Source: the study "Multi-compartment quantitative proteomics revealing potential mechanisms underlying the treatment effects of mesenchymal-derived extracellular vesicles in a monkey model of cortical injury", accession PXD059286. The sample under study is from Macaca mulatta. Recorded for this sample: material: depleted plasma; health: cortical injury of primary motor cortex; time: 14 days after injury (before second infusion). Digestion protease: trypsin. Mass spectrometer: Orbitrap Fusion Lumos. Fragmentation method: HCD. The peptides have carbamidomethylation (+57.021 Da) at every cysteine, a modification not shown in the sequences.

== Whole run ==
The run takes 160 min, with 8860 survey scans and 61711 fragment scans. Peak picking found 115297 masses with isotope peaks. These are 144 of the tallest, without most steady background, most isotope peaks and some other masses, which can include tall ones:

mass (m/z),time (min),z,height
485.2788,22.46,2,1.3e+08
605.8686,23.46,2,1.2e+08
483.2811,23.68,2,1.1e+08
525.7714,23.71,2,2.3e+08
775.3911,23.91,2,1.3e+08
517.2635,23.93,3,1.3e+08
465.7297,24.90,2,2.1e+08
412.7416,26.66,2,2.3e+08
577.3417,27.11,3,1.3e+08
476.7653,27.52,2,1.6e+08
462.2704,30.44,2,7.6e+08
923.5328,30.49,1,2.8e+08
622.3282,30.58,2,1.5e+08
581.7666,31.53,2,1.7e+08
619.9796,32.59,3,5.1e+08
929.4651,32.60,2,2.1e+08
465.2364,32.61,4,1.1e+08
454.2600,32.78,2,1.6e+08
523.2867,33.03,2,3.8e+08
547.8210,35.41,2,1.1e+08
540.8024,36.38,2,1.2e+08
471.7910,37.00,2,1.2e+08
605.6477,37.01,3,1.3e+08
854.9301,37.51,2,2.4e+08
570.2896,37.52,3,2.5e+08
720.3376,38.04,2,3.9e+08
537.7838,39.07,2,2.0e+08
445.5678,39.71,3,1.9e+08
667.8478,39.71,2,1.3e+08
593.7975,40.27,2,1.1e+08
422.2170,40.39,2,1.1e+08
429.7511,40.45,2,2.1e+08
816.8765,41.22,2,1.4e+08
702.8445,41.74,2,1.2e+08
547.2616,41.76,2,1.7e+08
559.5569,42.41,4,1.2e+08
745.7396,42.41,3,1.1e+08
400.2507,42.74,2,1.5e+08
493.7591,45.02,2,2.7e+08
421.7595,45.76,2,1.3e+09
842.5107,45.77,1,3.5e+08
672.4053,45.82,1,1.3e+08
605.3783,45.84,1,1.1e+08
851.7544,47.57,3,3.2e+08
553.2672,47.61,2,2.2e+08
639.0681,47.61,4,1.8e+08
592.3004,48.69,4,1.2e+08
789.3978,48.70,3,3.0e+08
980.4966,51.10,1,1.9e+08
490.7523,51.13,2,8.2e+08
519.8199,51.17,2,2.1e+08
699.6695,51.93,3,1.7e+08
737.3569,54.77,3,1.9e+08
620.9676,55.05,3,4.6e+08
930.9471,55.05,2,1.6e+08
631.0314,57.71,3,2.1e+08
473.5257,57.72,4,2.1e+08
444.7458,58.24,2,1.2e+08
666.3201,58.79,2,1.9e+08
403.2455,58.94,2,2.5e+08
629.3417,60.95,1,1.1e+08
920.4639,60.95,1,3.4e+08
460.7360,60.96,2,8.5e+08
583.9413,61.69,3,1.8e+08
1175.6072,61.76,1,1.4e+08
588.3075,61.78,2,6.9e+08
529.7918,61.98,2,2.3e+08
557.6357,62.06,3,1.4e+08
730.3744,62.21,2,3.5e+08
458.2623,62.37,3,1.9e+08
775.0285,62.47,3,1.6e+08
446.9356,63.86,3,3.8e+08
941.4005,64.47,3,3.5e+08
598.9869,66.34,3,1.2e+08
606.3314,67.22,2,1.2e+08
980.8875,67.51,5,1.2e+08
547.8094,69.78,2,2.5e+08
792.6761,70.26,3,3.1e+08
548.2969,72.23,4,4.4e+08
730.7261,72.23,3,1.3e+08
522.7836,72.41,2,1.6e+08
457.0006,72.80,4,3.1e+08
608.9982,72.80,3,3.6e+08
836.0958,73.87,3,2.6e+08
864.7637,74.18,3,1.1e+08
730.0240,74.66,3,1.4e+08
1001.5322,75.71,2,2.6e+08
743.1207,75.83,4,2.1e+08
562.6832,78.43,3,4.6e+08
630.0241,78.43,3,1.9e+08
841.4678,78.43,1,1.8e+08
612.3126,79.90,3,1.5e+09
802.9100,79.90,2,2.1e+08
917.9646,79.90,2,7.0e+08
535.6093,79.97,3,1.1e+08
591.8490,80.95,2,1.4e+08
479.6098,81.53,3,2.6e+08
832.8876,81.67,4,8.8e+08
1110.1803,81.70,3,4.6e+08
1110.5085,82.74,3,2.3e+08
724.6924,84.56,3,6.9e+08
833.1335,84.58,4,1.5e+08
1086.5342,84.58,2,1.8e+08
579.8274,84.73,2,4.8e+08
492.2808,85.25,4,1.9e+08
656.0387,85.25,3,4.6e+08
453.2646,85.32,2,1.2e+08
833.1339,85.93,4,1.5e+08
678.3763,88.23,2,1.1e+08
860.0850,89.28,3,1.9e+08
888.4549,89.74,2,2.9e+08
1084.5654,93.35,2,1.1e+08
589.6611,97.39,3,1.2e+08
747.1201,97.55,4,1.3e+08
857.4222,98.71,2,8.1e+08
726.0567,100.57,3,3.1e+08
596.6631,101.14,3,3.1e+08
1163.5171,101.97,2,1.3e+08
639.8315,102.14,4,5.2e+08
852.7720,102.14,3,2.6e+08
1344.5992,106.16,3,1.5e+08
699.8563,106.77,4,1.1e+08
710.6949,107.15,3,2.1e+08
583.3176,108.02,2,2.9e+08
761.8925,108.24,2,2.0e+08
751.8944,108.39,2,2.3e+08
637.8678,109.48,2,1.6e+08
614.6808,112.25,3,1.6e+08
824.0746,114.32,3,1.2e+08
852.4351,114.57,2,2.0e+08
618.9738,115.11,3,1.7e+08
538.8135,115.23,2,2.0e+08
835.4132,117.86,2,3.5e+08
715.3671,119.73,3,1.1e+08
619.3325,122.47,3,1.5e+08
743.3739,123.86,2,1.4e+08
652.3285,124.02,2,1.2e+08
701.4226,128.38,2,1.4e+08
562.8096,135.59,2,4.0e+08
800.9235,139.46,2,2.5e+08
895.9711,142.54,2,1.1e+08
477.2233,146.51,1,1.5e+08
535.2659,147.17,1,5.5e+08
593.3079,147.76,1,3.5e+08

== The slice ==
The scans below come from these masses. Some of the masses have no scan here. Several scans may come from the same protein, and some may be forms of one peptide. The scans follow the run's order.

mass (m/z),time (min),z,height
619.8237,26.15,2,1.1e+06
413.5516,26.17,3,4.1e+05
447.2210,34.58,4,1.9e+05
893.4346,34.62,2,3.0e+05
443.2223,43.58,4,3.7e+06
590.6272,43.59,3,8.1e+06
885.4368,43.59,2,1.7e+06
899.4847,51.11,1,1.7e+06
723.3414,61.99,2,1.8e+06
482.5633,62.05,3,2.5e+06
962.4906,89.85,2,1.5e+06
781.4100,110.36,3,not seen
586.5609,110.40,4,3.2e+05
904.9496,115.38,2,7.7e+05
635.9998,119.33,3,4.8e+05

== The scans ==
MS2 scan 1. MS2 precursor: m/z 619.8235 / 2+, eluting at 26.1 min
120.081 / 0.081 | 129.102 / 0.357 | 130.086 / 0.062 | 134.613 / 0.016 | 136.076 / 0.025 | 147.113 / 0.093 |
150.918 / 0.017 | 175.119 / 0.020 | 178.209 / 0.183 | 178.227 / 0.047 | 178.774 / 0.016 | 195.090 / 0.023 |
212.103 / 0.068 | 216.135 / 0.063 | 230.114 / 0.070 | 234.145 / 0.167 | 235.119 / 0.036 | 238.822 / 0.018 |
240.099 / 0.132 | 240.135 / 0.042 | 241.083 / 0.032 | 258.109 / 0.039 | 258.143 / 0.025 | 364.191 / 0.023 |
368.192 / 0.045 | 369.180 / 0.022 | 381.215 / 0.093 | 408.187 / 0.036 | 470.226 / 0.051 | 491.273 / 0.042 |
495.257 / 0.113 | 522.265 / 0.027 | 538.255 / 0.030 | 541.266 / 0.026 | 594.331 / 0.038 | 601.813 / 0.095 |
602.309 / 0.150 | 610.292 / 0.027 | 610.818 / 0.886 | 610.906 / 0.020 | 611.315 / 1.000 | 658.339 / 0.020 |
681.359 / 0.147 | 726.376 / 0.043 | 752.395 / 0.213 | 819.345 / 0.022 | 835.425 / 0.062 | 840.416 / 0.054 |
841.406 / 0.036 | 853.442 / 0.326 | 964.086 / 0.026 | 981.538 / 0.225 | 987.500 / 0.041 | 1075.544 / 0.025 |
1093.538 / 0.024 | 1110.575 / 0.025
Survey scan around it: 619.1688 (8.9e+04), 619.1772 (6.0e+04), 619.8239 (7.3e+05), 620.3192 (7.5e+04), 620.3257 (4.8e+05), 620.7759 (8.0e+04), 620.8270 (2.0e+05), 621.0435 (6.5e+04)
Peaks accounted for:
  147.113 y1 +K
  234.145 y2 +S
  381.215 y3 +F
  495.257 y4 +N
  594.331 y5 +V
  681.359 y6 +S
  752.395 y7 +A
  853.442 y8 +T
  981.538 y9 +K
  491.273 y9 2+
  1110.575 y10 +E
  258.109 b2 +QE
  129.102 y1-H2O
  130.086 y1-NH3
  216.135 y2-H2O
  364.191 y3-NH3
  835.425 y8-H2O
  240.099 b2-H2O
  241.083 b2-NH3
  368.192 b3-H2O
  369.180 b3-NH3
  470.226 b4-NH3
  541.266 b5-NH3
  726.376 b7-H2O
  840.416 b8-H2O
  841.406 b8-NH3
  987.500 b9-H2O
  538.255 b10-NH3 2+
  230.114 a2
  610.818 precursor-H2O 2+
  611.315 precursor-NH3 2+
  240.135 int EK-H2O
  258.143 int EK
  120.081 immonium F
Likeliest peptide: QEKTASVNFSK (confident)
Source protein: Inter-alpha-trypsin inhibitor heavy chain 4 (ITIH4, F7GAG4)

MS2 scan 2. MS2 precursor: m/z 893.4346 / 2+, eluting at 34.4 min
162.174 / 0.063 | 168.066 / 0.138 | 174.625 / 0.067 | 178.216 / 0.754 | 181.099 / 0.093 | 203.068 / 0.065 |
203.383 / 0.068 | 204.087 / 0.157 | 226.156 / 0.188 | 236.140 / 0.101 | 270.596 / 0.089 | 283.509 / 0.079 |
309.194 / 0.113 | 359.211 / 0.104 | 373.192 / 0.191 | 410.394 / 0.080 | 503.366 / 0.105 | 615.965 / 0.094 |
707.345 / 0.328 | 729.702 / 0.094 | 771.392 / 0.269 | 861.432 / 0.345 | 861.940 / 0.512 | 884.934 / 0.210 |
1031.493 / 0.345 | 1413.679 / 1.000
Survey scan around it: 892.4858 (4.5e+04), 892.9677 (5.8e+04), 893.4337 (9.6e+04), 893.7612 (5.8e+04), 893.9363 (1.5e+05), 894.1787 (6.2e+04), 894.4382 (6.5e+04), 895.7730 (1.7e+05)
Peaks accounted for:
  1031.493 y9
  1413.679 y13
  707.345 y13 2+
  771.392 y14 2+ +K
  373.192 b3 +M(ox)PK
  181.099 b2-CH4SO
  309.194 b3-CH4SO
  861.432 precursor-CH4SO 2+
  226.156 int PK
  861.940 precursor-CH4SO 2+ 13C
Likeliest peptide: M(ox)PKPGLDHTEASFSPR (fairly confident)
Source protein: Inter-alpha-trypsin inhibitor heavy chain 4 (ITIH4, F7GAG4)

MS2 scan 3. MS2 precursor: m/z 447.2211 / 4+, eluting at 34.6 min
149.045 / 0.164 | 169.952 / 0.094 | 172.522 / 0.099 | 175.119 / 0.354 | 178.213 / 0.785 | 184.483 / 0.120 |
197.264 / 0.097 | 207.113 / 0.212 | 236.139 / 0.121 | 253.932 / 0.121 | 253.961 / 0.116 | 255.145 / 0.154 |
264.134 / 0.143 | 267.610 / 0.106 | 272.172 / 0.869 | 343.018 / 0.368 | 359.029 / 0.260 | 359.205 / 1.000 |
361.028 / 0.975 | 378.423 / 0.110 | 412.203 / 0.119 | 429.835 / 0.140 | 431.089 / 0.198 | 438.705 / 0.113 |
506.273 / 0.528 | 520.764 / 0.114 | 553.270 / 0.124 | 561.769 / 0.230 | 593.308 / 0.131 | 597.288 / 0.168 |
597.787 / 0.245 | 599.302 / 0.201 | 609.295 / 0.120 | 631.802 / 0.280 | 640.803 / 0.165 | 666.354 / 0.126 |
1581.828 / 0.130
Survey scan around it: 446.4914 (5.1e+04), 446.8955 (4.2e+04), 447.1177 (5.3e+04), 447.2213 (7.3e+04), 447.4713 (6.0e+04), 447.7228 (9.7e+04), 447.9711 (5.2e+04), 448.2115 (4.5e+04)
Peaks accounted for:
  175.119 y1 +R
  272.172 y2 +P
  359.205 y3 +S
  506.273 y4 +F
  593.308 y5 +S
  264.134 b5 2+
  561.769 b10 2+
  597.288 b11 2+ +A
  640.803 b12 2+ +S
  255.145 y2-NH3
  631.802 b12-H2O 2+
  597.787 b11 2+ 13C
Likeliest peptide: M(ox)PKPGLDHTEASFSPR (fairly confident)
Source protein: Inter-alpha-trypsin inhibitor heavy chain 4 (ITIH4, F7GAG4)

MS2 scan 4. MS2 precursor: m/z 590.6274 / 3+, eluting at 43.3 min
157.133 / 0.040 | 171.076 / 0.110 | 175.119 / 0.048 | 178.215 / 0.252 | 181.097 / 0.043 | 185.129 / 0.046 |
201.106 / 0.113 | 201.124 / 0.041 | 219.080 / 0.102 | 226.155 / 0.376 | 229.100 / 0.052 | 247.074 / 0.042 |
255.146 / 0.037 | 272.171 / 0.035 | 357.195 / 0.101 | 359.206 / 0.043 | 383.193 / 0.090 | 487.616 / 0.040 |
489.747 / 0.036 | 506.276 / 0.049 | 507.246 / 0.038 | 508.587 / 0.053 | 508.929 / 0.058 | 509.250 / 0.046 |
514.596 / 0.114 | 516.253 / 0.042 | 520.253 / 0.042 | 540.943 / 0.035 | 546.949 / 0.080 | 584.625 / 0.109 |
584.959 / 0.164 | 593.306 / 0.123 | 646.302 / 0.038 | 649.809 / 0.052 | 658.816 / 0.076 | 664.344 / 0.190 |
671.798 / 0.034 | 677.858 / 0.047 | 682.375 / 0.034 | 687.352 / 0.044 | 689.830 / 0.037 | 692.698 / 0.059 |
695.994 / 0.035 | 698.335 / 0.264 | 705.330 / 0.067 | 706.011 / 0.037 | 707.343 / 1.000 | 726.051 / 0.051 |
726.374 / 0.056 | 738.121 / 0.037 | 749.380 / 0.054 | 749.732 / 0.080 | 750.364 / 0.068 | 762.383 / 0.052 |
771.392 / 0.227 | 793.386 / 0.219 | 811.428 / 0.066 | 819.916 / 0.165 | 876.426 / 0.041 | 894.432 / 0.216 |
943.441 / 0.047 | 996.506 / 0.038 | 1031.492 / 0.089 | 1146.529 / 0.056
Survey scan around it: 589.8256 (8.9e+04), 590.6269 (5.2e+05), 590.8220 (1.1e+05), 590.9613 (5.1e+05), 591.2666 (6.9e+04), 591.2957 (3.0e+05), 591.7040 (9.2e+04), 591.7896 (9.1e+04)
Compared with scan 2, the neutral mass is about 15.99 Da lighter. The peaks in common include that scan's y9, y13 2+ and y14 2+. Moved by the same mass: scan 2's b3 to 357.195.
Peaks accounted for:
  175.119 y1 +R
  272.171 y2 +P
  359.206 y3 +S
  506.276 y4 +F
  593.306 y5 +S
  664.344 y6 +A
  793.386 y7 +E
  894.432 y8 +T
  1031.492 y9 +H
  516.253 y9 2+
  1146.529 y10 +D
  658.816 y12 2+ +GL
  707.343 y13 2+ +P
  771.392 y14 2+ +K
  514.596 y14 3+
  819.916 y15 2+ +P
  546.949 y15 3+
  229.100 b2 +MP
  357.195 b3 +K
  255.146 y2-NH3
  507.246 y9-H2O 2+
  649.809 y12-H2O 2+
  698.335 y13-H2O 2+
  762.383 y14-H2O 2+
  201.106 a2
  584.625 precursor-H2O 3+
  584.959 precursor-NH3 3+
  226.155 int PK
  383.193 int PGLD
  520.253 int PGLDH
Likeliest peptide: MPKPGLDHTEASFSPR (confident)
Source protein: Inter-alpha-trypsin inhibitor heavy chain 4 (ITIH4, F7GAG4)

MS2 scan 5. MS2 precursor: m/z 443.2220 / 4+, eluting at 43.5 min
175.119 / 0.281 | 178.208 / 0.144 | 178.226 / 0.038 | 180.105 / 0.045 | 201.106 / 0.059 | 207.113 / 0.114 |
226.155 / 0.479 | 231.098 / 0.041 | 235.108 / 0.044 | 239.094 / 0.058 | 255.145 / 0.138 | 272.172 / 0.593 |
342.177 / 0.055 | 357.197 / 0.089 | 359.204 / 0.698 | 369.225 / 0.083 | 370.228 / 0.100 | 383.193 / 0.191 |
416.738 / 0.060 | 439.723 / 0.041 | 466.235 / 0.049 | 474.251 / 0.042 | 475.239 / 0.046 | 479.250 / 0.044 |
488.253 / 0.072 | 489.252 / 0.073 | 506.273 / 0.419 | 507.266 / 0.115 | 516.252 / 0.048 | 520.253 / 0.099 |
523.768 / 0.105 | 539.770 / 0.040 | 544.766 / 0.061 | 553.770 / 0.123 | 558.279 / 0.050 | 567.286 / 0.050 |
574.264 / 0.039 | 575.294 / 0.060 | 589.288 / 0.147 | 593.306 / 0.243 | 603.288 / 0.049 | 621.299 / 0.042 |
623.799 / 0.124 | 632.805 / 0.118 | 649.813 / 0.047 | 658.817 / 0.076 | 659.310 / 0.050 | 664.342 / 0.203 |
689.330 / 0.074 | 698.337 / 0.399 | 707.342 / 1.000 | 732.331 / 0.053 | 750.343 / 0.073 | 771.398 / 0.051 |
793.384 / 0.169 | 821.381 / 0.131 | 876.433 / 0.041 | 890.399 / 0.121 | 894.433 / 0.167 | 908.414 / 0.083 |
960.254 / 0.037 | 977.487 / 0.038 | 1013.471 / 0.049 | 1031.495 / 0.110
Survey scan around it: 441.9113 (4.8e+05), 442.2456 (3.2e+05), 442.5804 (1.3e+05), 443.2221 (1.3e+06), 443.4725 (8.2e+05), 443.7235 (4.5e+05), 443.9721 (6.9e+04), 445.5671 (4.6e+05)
Same neutral mass as scan 4, in a different charge state and at about the same time. Shared peaks include that scan's y5, y6, y7, y8, y9, y9 2+, y12 2+ and y13 2+.
Peaks accounted for:
  175.119 y1 +R
  272.172 y2 +P
  359.204 y3 +S
  180.105 y3 2+
  506.273 y4 +F
  593.306 y5 +S
  664.342 y6 +A
  793.384 y7 +E
  894.433 y8 +T
  1031.495 y9 +H
  516.252 y9 2+
  658.817 y12 2+ +GLD
  707.342 y13 2+ +P
  357.197 b3 +MPK
  876.433 b8
  977.487 b9 +T
  489.252 b9 2+
  553.770 b10 2+ +E
  589.288 b11 2+ +A
  632.805 b12 2+ +S
  255.145 y2-NH3
  342.177 y3-NH3
  575.294 y5-H2O
  621.299 y11-H2O 2+
  649.813 y12-H2O 2+
  698.337 y13-H2O 2+
  544.766 b10-H2O 2+
  623.799 b12-H2O 2+
  201.106 a2
  207.113 int SF-CO
  226.155 int PK
  231.098 int TE
  235.108 int SF
  383.193 int PGLD
  520.253 int PGLDH
Likeliest peptide: MPKPGLDHTEASFSPR (confident)
Source protein: Inter-alpha-trypsin inhibitor heavy chain 4 (ITIH4, F7GAG4)

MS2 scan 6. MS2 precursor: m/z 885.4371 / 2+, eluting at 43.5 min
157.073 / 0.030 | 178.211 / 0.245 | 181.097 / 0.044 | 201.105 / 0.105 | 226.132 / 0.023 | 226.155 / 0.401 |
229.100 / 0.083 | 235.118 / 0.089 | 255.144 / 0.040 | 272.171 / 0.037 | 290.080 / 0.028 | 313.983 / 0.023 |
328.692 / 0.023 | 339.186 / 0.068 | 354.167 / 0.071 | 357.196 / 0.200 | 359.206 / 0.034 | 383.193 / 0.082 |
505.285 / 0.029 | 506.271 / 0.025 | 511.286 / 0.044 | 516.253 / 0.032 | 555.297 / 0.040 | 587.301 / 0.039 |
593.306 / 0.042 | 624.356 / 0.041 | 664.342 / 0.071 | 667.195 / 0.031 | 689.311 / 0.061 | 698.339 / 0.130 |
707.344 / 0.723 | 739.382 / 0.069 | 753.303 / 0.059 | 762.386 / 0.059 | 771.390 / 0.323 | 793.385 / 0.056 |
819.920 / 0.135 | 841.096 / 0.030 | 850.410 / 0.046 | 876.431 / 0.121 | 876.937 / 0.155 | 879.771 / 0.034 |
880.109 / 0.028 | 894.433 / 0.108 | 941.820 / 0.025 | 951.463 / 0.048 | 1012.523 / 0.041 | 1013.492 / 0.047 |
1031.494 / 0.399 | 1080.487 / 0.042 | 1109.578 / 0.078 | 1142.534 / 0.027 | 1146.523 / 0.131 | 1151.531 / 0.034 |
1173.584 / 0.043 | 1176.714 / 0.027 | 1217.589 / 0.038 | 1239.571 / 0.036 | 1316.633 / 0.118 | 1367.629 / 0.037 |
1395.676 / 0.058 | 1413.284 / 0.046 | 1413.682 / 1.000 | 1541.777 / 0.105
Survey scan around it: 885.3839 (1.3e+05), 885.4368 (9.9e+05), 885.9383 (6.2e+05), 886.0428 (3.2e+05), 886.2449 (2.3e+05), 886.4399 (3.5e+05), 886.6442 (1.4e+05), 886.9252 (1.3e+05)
The same neutral mass as scan 4, in a different charge state and at about the same time. The peaks in common include that scan's y7, y8, y9, y9 2+, y10, y13 2+, y14 2+ and y15 2+.
Peaks accounted for:
  272.171 y2 +PR
  359.206 y3 +S
  506.271 y4 +F
  593.306 y5 +S
  664.342 y6 +A
  793.385 y7 +E
  894.433 y8 +T
  1031.494 y9 +H
  516.253 y9 2+
  1146.523 y10 +D
  1316.633 y12 +GL
  1413.682 y13 +P
  707.344 y13 2+
  1541.777 y14 +K
  771.390 y14 2+
  819.920 y15 2+ +P
  229.100 b2 +MP
  357.196 b3 +K
  624.356 b6 +PGL
  739.382 b7 +D
  255.144 y2-NH3
  1013.492 y9-H2O
  1395.676 y13-H2O
  698.339 y13-H2O 2+
  762.386 y14-H2O 2+
  339.186 b3-H2O
  201.105 a2
  226.155 int PK
  383.193 int PGLD
Likeliest peptide: MPKPGLDHTEASFSPR (confident)
Source protein: Inter-alpha-trypsin inhibitor heavy chain 4 (ITIH4, F7GAG4)

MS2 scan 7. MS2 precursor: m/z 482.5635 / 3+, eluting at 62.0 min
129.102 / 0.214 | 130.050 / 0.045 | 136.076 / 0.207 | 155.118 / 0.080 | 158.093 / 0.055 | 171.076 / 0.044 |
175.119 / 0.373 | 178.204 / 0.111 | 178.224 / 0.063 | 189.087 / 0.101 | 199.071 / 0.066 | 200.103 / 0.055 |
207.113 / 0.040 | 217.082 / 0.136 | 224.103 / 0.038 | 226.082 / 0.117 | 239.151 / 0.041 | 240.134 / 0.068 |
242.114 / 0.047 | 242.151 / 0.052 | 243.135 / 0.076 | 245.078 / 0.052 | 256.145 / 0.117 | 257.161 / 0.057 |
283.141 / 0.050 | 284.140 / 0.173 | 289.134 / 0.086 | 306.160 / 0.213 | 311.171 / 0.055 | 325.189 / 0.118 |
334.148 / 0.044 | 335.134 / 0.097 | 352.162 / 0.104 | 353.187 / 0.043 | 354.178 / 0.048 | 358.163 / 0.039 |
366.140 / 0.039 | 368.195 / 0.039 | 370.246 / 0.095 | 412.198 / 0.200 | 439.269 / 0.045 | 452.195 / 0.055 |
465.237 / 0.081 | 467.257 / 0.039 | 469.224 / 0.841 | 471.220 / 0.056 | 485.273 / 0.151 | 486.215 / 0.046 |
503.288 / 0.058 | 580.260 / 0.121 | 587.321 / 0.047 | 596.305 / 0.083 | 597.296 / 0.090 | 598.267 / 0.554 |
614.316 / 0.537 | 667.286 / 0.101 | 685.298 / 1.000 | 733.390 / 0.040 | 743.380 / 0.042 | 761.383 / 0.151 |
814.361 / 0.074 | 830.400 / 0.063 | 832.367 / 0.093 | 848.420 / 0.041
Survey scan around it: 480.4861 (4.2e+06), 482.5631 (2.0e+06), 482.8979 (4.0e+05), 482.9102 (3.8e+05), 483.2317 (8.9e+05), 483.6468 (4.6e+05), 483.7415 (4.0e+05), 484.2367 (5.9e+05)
Peaks accounted for:
  175.119 y1 +R
  306.160 y2 +M
  469.224 y3 +Y
  598.267 y4 +E
  685.298 y5 +S
  832.367 y6 +F
  257.161 b2 +KQ
  370.246 b3 +L
  485.273 b4 +D
  614.316 b5 +E
  761.383 b6 +F
  848.420 b7 +S
  158.093 y1-NH3
  289.134 y2-NH3
  452.195 y3-NH3
  580.260 y4-H2O
  667.286 y5-H2O
  334.148 y5-H2O 2+
  814.361 y6-H2O
  239.151 b2-H2O
  240.134 b2-NH3
  596.305 b5-H2O
  743.380 b6-H2O
  830.400 b7-H2O
  733.390 a6
  189.087 int SE-CO
  199.071 int SE-H2O
  217.082 int SE
  242.151 int QL
  245.078 int DE
  358.163 int LDE
  136.076 immonium Y
Likeliest peptide: KQLDEFSEYMR (confident)
Source protein: Complement C3 (LOC714514, A0A1D5QCC0)

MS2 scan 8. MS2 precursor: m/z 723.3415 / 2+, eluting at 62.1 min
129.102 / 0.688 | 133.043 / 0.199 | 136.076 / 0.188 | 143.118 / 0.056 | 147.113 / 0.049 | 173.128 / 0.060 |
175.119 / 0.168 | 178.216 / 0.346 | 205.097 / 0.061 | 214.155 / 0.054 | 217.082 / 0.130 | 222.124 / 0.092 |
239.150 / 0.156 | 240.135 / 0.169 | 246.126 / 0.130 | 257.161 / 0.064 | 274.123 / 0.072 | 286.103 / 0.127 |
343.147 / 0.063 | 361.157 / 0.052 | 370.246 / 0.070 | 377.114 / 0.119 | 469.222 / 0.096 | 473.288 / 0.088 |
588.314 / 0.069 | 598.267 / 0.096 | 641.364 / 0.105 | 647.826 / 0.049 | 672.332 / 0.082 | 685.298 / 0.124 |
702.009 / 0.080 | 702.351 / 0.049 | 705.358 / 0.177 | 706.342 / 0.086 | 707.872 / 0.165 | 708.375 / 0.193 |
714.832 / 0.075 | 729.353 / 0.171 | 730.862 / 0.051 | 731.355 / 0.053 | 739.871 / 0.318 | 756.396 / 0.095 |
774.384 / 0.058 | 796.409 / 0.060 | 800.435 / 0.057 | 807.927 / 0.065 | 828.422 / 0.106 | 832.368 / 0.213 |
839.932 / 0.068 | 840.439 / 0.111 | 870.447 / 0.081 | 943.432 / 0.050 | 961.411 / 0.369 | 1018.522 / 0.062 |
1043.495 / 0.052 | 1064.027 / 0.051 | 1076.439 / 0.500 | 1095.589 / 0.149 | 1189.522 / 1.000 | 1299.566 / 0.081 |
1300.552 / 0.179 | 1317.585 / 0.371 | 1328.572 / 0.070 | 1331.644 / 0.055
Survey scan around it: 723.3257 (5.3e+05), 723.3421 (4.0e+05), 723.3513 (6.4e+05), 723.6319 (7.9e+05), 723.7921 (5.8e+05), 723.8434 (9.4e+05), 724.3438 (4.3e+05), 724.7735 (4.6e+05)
The same neutral mass as scan 7, at another charge and at about the same time. Shared peaks include that scan's b2, b3, y1, y3, y4, y5 and y6.
Peaks accounted for:
  175.119 y1 +R
  469.222 y3 +YM
  598.267 y4 +E
  685.298 y5 +S
  832.368 y6 +F
  961.411 y7 +E
  1076.439 y8 +D
  1189.522 y9 +L
  1317.585 y10 +Q
  257.161 b2 +KQ
  370.246 b3 +L
  1299.566 y10-H2O
  1300.552 y10-NH3
  239.150 b2-H2O
  240.135 b2-NH3
  714.832 precursor-NH3 2+
  217.082 int SE
  136.076 immonium Y
Likeliest peptide: KQLDEFSEYMR (confident)
Source protein: Complement C3 (LOC714514, A0A1D5QCC0)

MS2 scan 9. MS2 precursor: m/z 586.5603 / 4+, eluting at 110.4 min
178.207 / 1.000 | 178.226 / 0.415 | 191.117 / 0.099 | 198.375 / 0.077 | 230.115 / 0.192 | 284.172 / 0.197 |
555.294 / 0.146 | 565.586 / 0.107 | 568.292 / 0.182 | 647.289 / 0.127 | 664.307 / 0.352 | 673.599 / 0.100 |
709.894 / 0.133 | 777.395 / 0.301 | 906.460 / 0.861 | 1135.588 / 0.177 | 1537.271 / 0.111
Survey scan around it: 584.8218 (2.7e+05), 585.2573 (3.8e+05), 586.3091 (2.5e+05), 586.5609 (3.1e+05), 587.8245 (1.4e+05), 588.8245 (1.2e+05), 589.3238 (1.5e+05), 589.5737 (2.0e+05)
Peaks accounted for:
  284.172 y2 +HK
  1135.588 y10
  568.292 y10 2+
  709.894 y13 2+ +LGL
  664.307 b6-H2O
  777.395 b7-H2O
Likeliest peptide: ETLSHNLELGLTQGSFAFIHK at M+1 (tentative)
Source protein: Serpin family A member 10 (SERPINA10, F7F6Y0), if the peptide is right

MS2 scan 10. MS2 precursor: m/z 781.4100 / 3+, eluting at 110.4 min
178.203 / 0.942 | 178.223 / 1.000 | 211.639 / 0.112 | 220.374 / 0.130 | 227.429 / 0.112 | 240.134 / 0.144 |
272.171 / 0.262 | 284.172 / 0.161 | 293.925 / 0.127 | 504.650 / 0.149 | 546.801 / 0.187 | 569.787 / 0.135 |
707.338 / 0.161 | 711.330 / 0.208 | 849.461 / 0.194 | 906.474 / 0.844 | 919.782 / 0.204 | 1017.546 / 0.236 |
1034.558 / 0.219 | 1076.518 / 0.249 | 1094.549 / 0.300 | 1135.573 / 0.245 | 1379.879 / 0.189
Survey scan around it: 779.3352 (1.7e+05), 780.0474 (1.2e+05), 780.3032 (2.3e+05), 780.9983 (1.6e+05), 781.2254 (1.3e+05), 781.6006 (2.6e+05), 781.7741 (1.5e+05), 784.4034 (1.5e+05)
Peaks accounted for:
  284.172 y2 +HK
  849.461 y7
  906.474 y8 +G
  1034.558 y9 +Q
  1135.573 y10 +T
  1094.549 b10
  1076.518 b10-H2O
Likeliest peptide: ETLSHNLELGLTQGSFAFIHK (fairly confident)
Source protein: Serpin family A member 10 (SERPINA10, F7F6Y0)

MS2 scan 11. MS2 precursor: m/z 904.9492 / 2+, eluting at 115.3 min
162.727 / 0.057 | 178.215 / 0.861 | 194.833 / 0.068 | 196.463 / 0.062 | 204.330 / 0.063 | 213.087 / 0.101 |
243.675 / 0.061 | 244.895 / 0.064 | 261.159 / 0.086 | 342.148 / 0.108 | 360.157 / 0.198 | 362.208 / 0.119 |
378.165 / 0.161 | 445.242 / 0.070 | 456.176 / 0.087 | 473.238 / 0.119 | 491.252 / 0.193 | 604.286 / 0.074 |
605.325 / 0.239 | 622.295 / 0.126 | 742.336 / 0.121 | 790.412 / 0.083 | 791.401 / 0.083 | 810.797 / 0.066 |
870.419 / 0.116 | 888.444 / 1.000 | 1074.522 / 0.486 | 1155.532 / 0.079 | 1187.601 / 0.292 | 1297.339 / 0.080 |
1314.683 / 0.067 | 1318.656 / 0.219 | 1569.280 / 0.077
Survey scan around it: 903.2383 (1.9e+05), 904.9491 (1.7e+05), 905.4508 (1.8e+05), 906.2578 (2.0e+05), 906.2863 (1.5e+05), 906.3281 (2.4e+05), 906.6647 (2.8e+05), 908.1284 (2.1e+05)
Peaks accounted for:
  605.325 y6
  791.401 y8 +AD
  888.444 y9 +P
  1074.522 y10 +W
  1187.601 y11 +L
  1318.656 y12 +M
  378.165 b3 +ETF
  491.252 b4 +L
  622.295 b5 +M
  870.419 y9-H2O
  213.087 b2-H2O
  360.157 b3-H2O
  473.238 b4-H2O
  604.286 b5-H2O
  261.159 int FL
  362.208 int TFL
  456.176 int PADGD
Likeliest peptide: ETFLMLWPADGDASKK (fairly confident)
Source protein: Complement C3 (LOC714514, A0A1D5QCC0)

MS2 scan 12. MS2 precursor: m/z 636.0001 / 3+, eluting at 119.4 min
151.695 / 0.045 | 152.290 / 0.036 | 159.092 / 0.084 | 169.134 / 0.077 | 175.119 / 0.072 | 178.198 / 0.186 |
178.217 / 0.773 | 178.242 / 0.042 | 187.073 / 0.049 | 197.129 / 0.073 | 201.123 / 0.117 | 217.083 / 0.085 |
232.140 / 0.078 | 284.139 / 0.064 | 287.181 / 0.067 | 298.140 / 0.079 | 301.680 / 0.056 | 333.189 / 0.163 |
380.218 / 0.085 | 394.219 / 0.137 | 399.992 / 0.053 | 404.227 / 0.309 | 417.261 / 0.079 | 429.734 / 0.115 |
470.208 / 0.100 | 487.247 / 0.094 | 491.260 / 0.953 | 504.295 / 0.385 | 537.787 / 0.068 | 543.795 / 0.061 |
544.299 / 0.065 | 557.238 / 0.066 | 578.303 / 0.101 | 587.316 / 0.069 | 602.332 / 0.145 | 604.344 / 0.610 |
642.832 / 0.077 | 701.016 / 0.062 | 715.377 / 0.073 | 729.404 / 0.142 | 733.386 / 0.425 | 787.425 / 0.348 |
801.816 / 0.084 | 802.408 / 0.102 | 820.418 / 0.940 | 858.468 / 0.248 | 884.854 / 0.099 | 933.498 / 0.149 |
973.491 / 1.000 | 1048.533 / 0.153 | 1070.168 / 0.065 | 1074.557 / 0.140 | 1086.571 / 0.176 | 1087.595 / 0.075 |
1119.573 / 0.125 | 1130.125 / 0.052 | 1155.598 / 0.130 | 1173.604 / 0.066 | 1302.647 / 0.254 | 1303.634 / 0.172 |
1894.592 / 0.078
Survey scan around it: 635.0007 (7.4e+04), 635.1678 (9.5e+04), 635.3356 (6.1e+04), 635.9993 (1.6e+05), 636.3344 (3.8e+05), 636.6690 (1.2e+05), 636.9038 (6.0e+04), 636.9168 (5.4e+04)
Peaks accounted for:
  175.119 y1 +R
  232.140 y2 +G
  333.189 y3 +T
  404.227 y4 +A
  491.260 y5 +S
  604.344 y6 +L
  733.386 y7 +E
  820.418 y8 +S
  933.498 y9 +L
  1048.533 y10 +D
  1119.573 y11 +A
  417.261 b3 +RIF
  504.295 b4 +S
  787.425 b6 +PW
  394.219 b6 2+
  858.468 b7 +A
  429.734 b7 2+
  973.491 b8 +D
  487.247 b8 2+
  1086.571 b9 +L
  543.795 b9 2+
  1173.604 b10 +S
  587.316 b10 2+
  1302.647 b11 +E
  715.377 y7-H2O
  802.408 y8-H2O
  1155.598 b10-H2O
  578.303 b10-H2O 2+
  642.832 b11-H2O 2+
  187.073 int AD
  201.123 int LS
  217.083 int SE
  284.139 int PW
  470.208 int PWAD
  159.092 immonium W
  544.299 b9 2+ 13C
Likeliest peptide: RIFSPWADLSELSATGR (confident)
Source protein: Serpin family A member 10 (SERPINA10, F7F6Y0)

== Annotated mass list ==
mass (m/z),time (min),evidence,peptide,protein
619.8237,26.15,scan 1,QEKTASVNFSK,ITIH4
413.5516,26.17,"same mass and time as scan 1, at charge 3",QEKTASVNFSK,ITIH4
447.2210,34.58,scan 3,M(ox)PKPGLDHTEASFSPR,ITIH4
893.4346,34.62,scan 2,M(ox)PKPGLDHTEASFSPR,ITIH4
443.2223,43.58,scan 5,MPKPGLDHTEASFSPR,ITIH4
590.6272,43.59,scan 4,MPKPGLDHTEASFSPR,ITIH4
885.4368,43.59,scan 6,MPKPGLDHTEASFSPR,ITIH4
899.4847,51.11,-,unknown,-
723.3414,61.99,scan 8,KQLDEFSEYMR,Complement C3 (A0A1D5QCC0)
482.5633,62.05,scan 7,KQLDEFSEYMR,Complement C3 (A0A1D5QCC0)
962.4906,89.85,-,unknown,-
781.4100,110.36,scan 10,ETLSHNLELGLTQGSFAFIHK,SERPINA10
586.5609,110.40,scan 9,ETLSHNLELGLTQGSFAFIHK at M+1 (uncertain),"SERPINA10, if the peptide is right"
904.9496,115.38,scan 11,ETFLMLWPADGDASKK,Complement C3 (A0A1D5QCC0)
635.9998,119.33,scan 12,RIFSPWADLSELSATGR,SERPINA10

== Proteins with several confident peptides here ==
- Scans 1, 2, 3, 4, 5 and 6: 2 peptides of Inter-alpha-trypsin inhibitor heavy chain 4 (ITIH4, F7GAG4). These scans cover residues 634-649 and 655-665 of its 977 residues.
- Scans 7, 8 and 11: 2 peptides of Complement C3 (LOC714514, A0A1D5QCC0). These scans cover residues 1712-1727 and 1731-1741 of its 1747 residues.
- Scans 10 and 12: 2 peptides of Serpin family A member 10 (SERPINA10, F7F6Y0). These scans cover residues 149-169 and 358-374 of its 443 residues. Scan 9 may belong here too.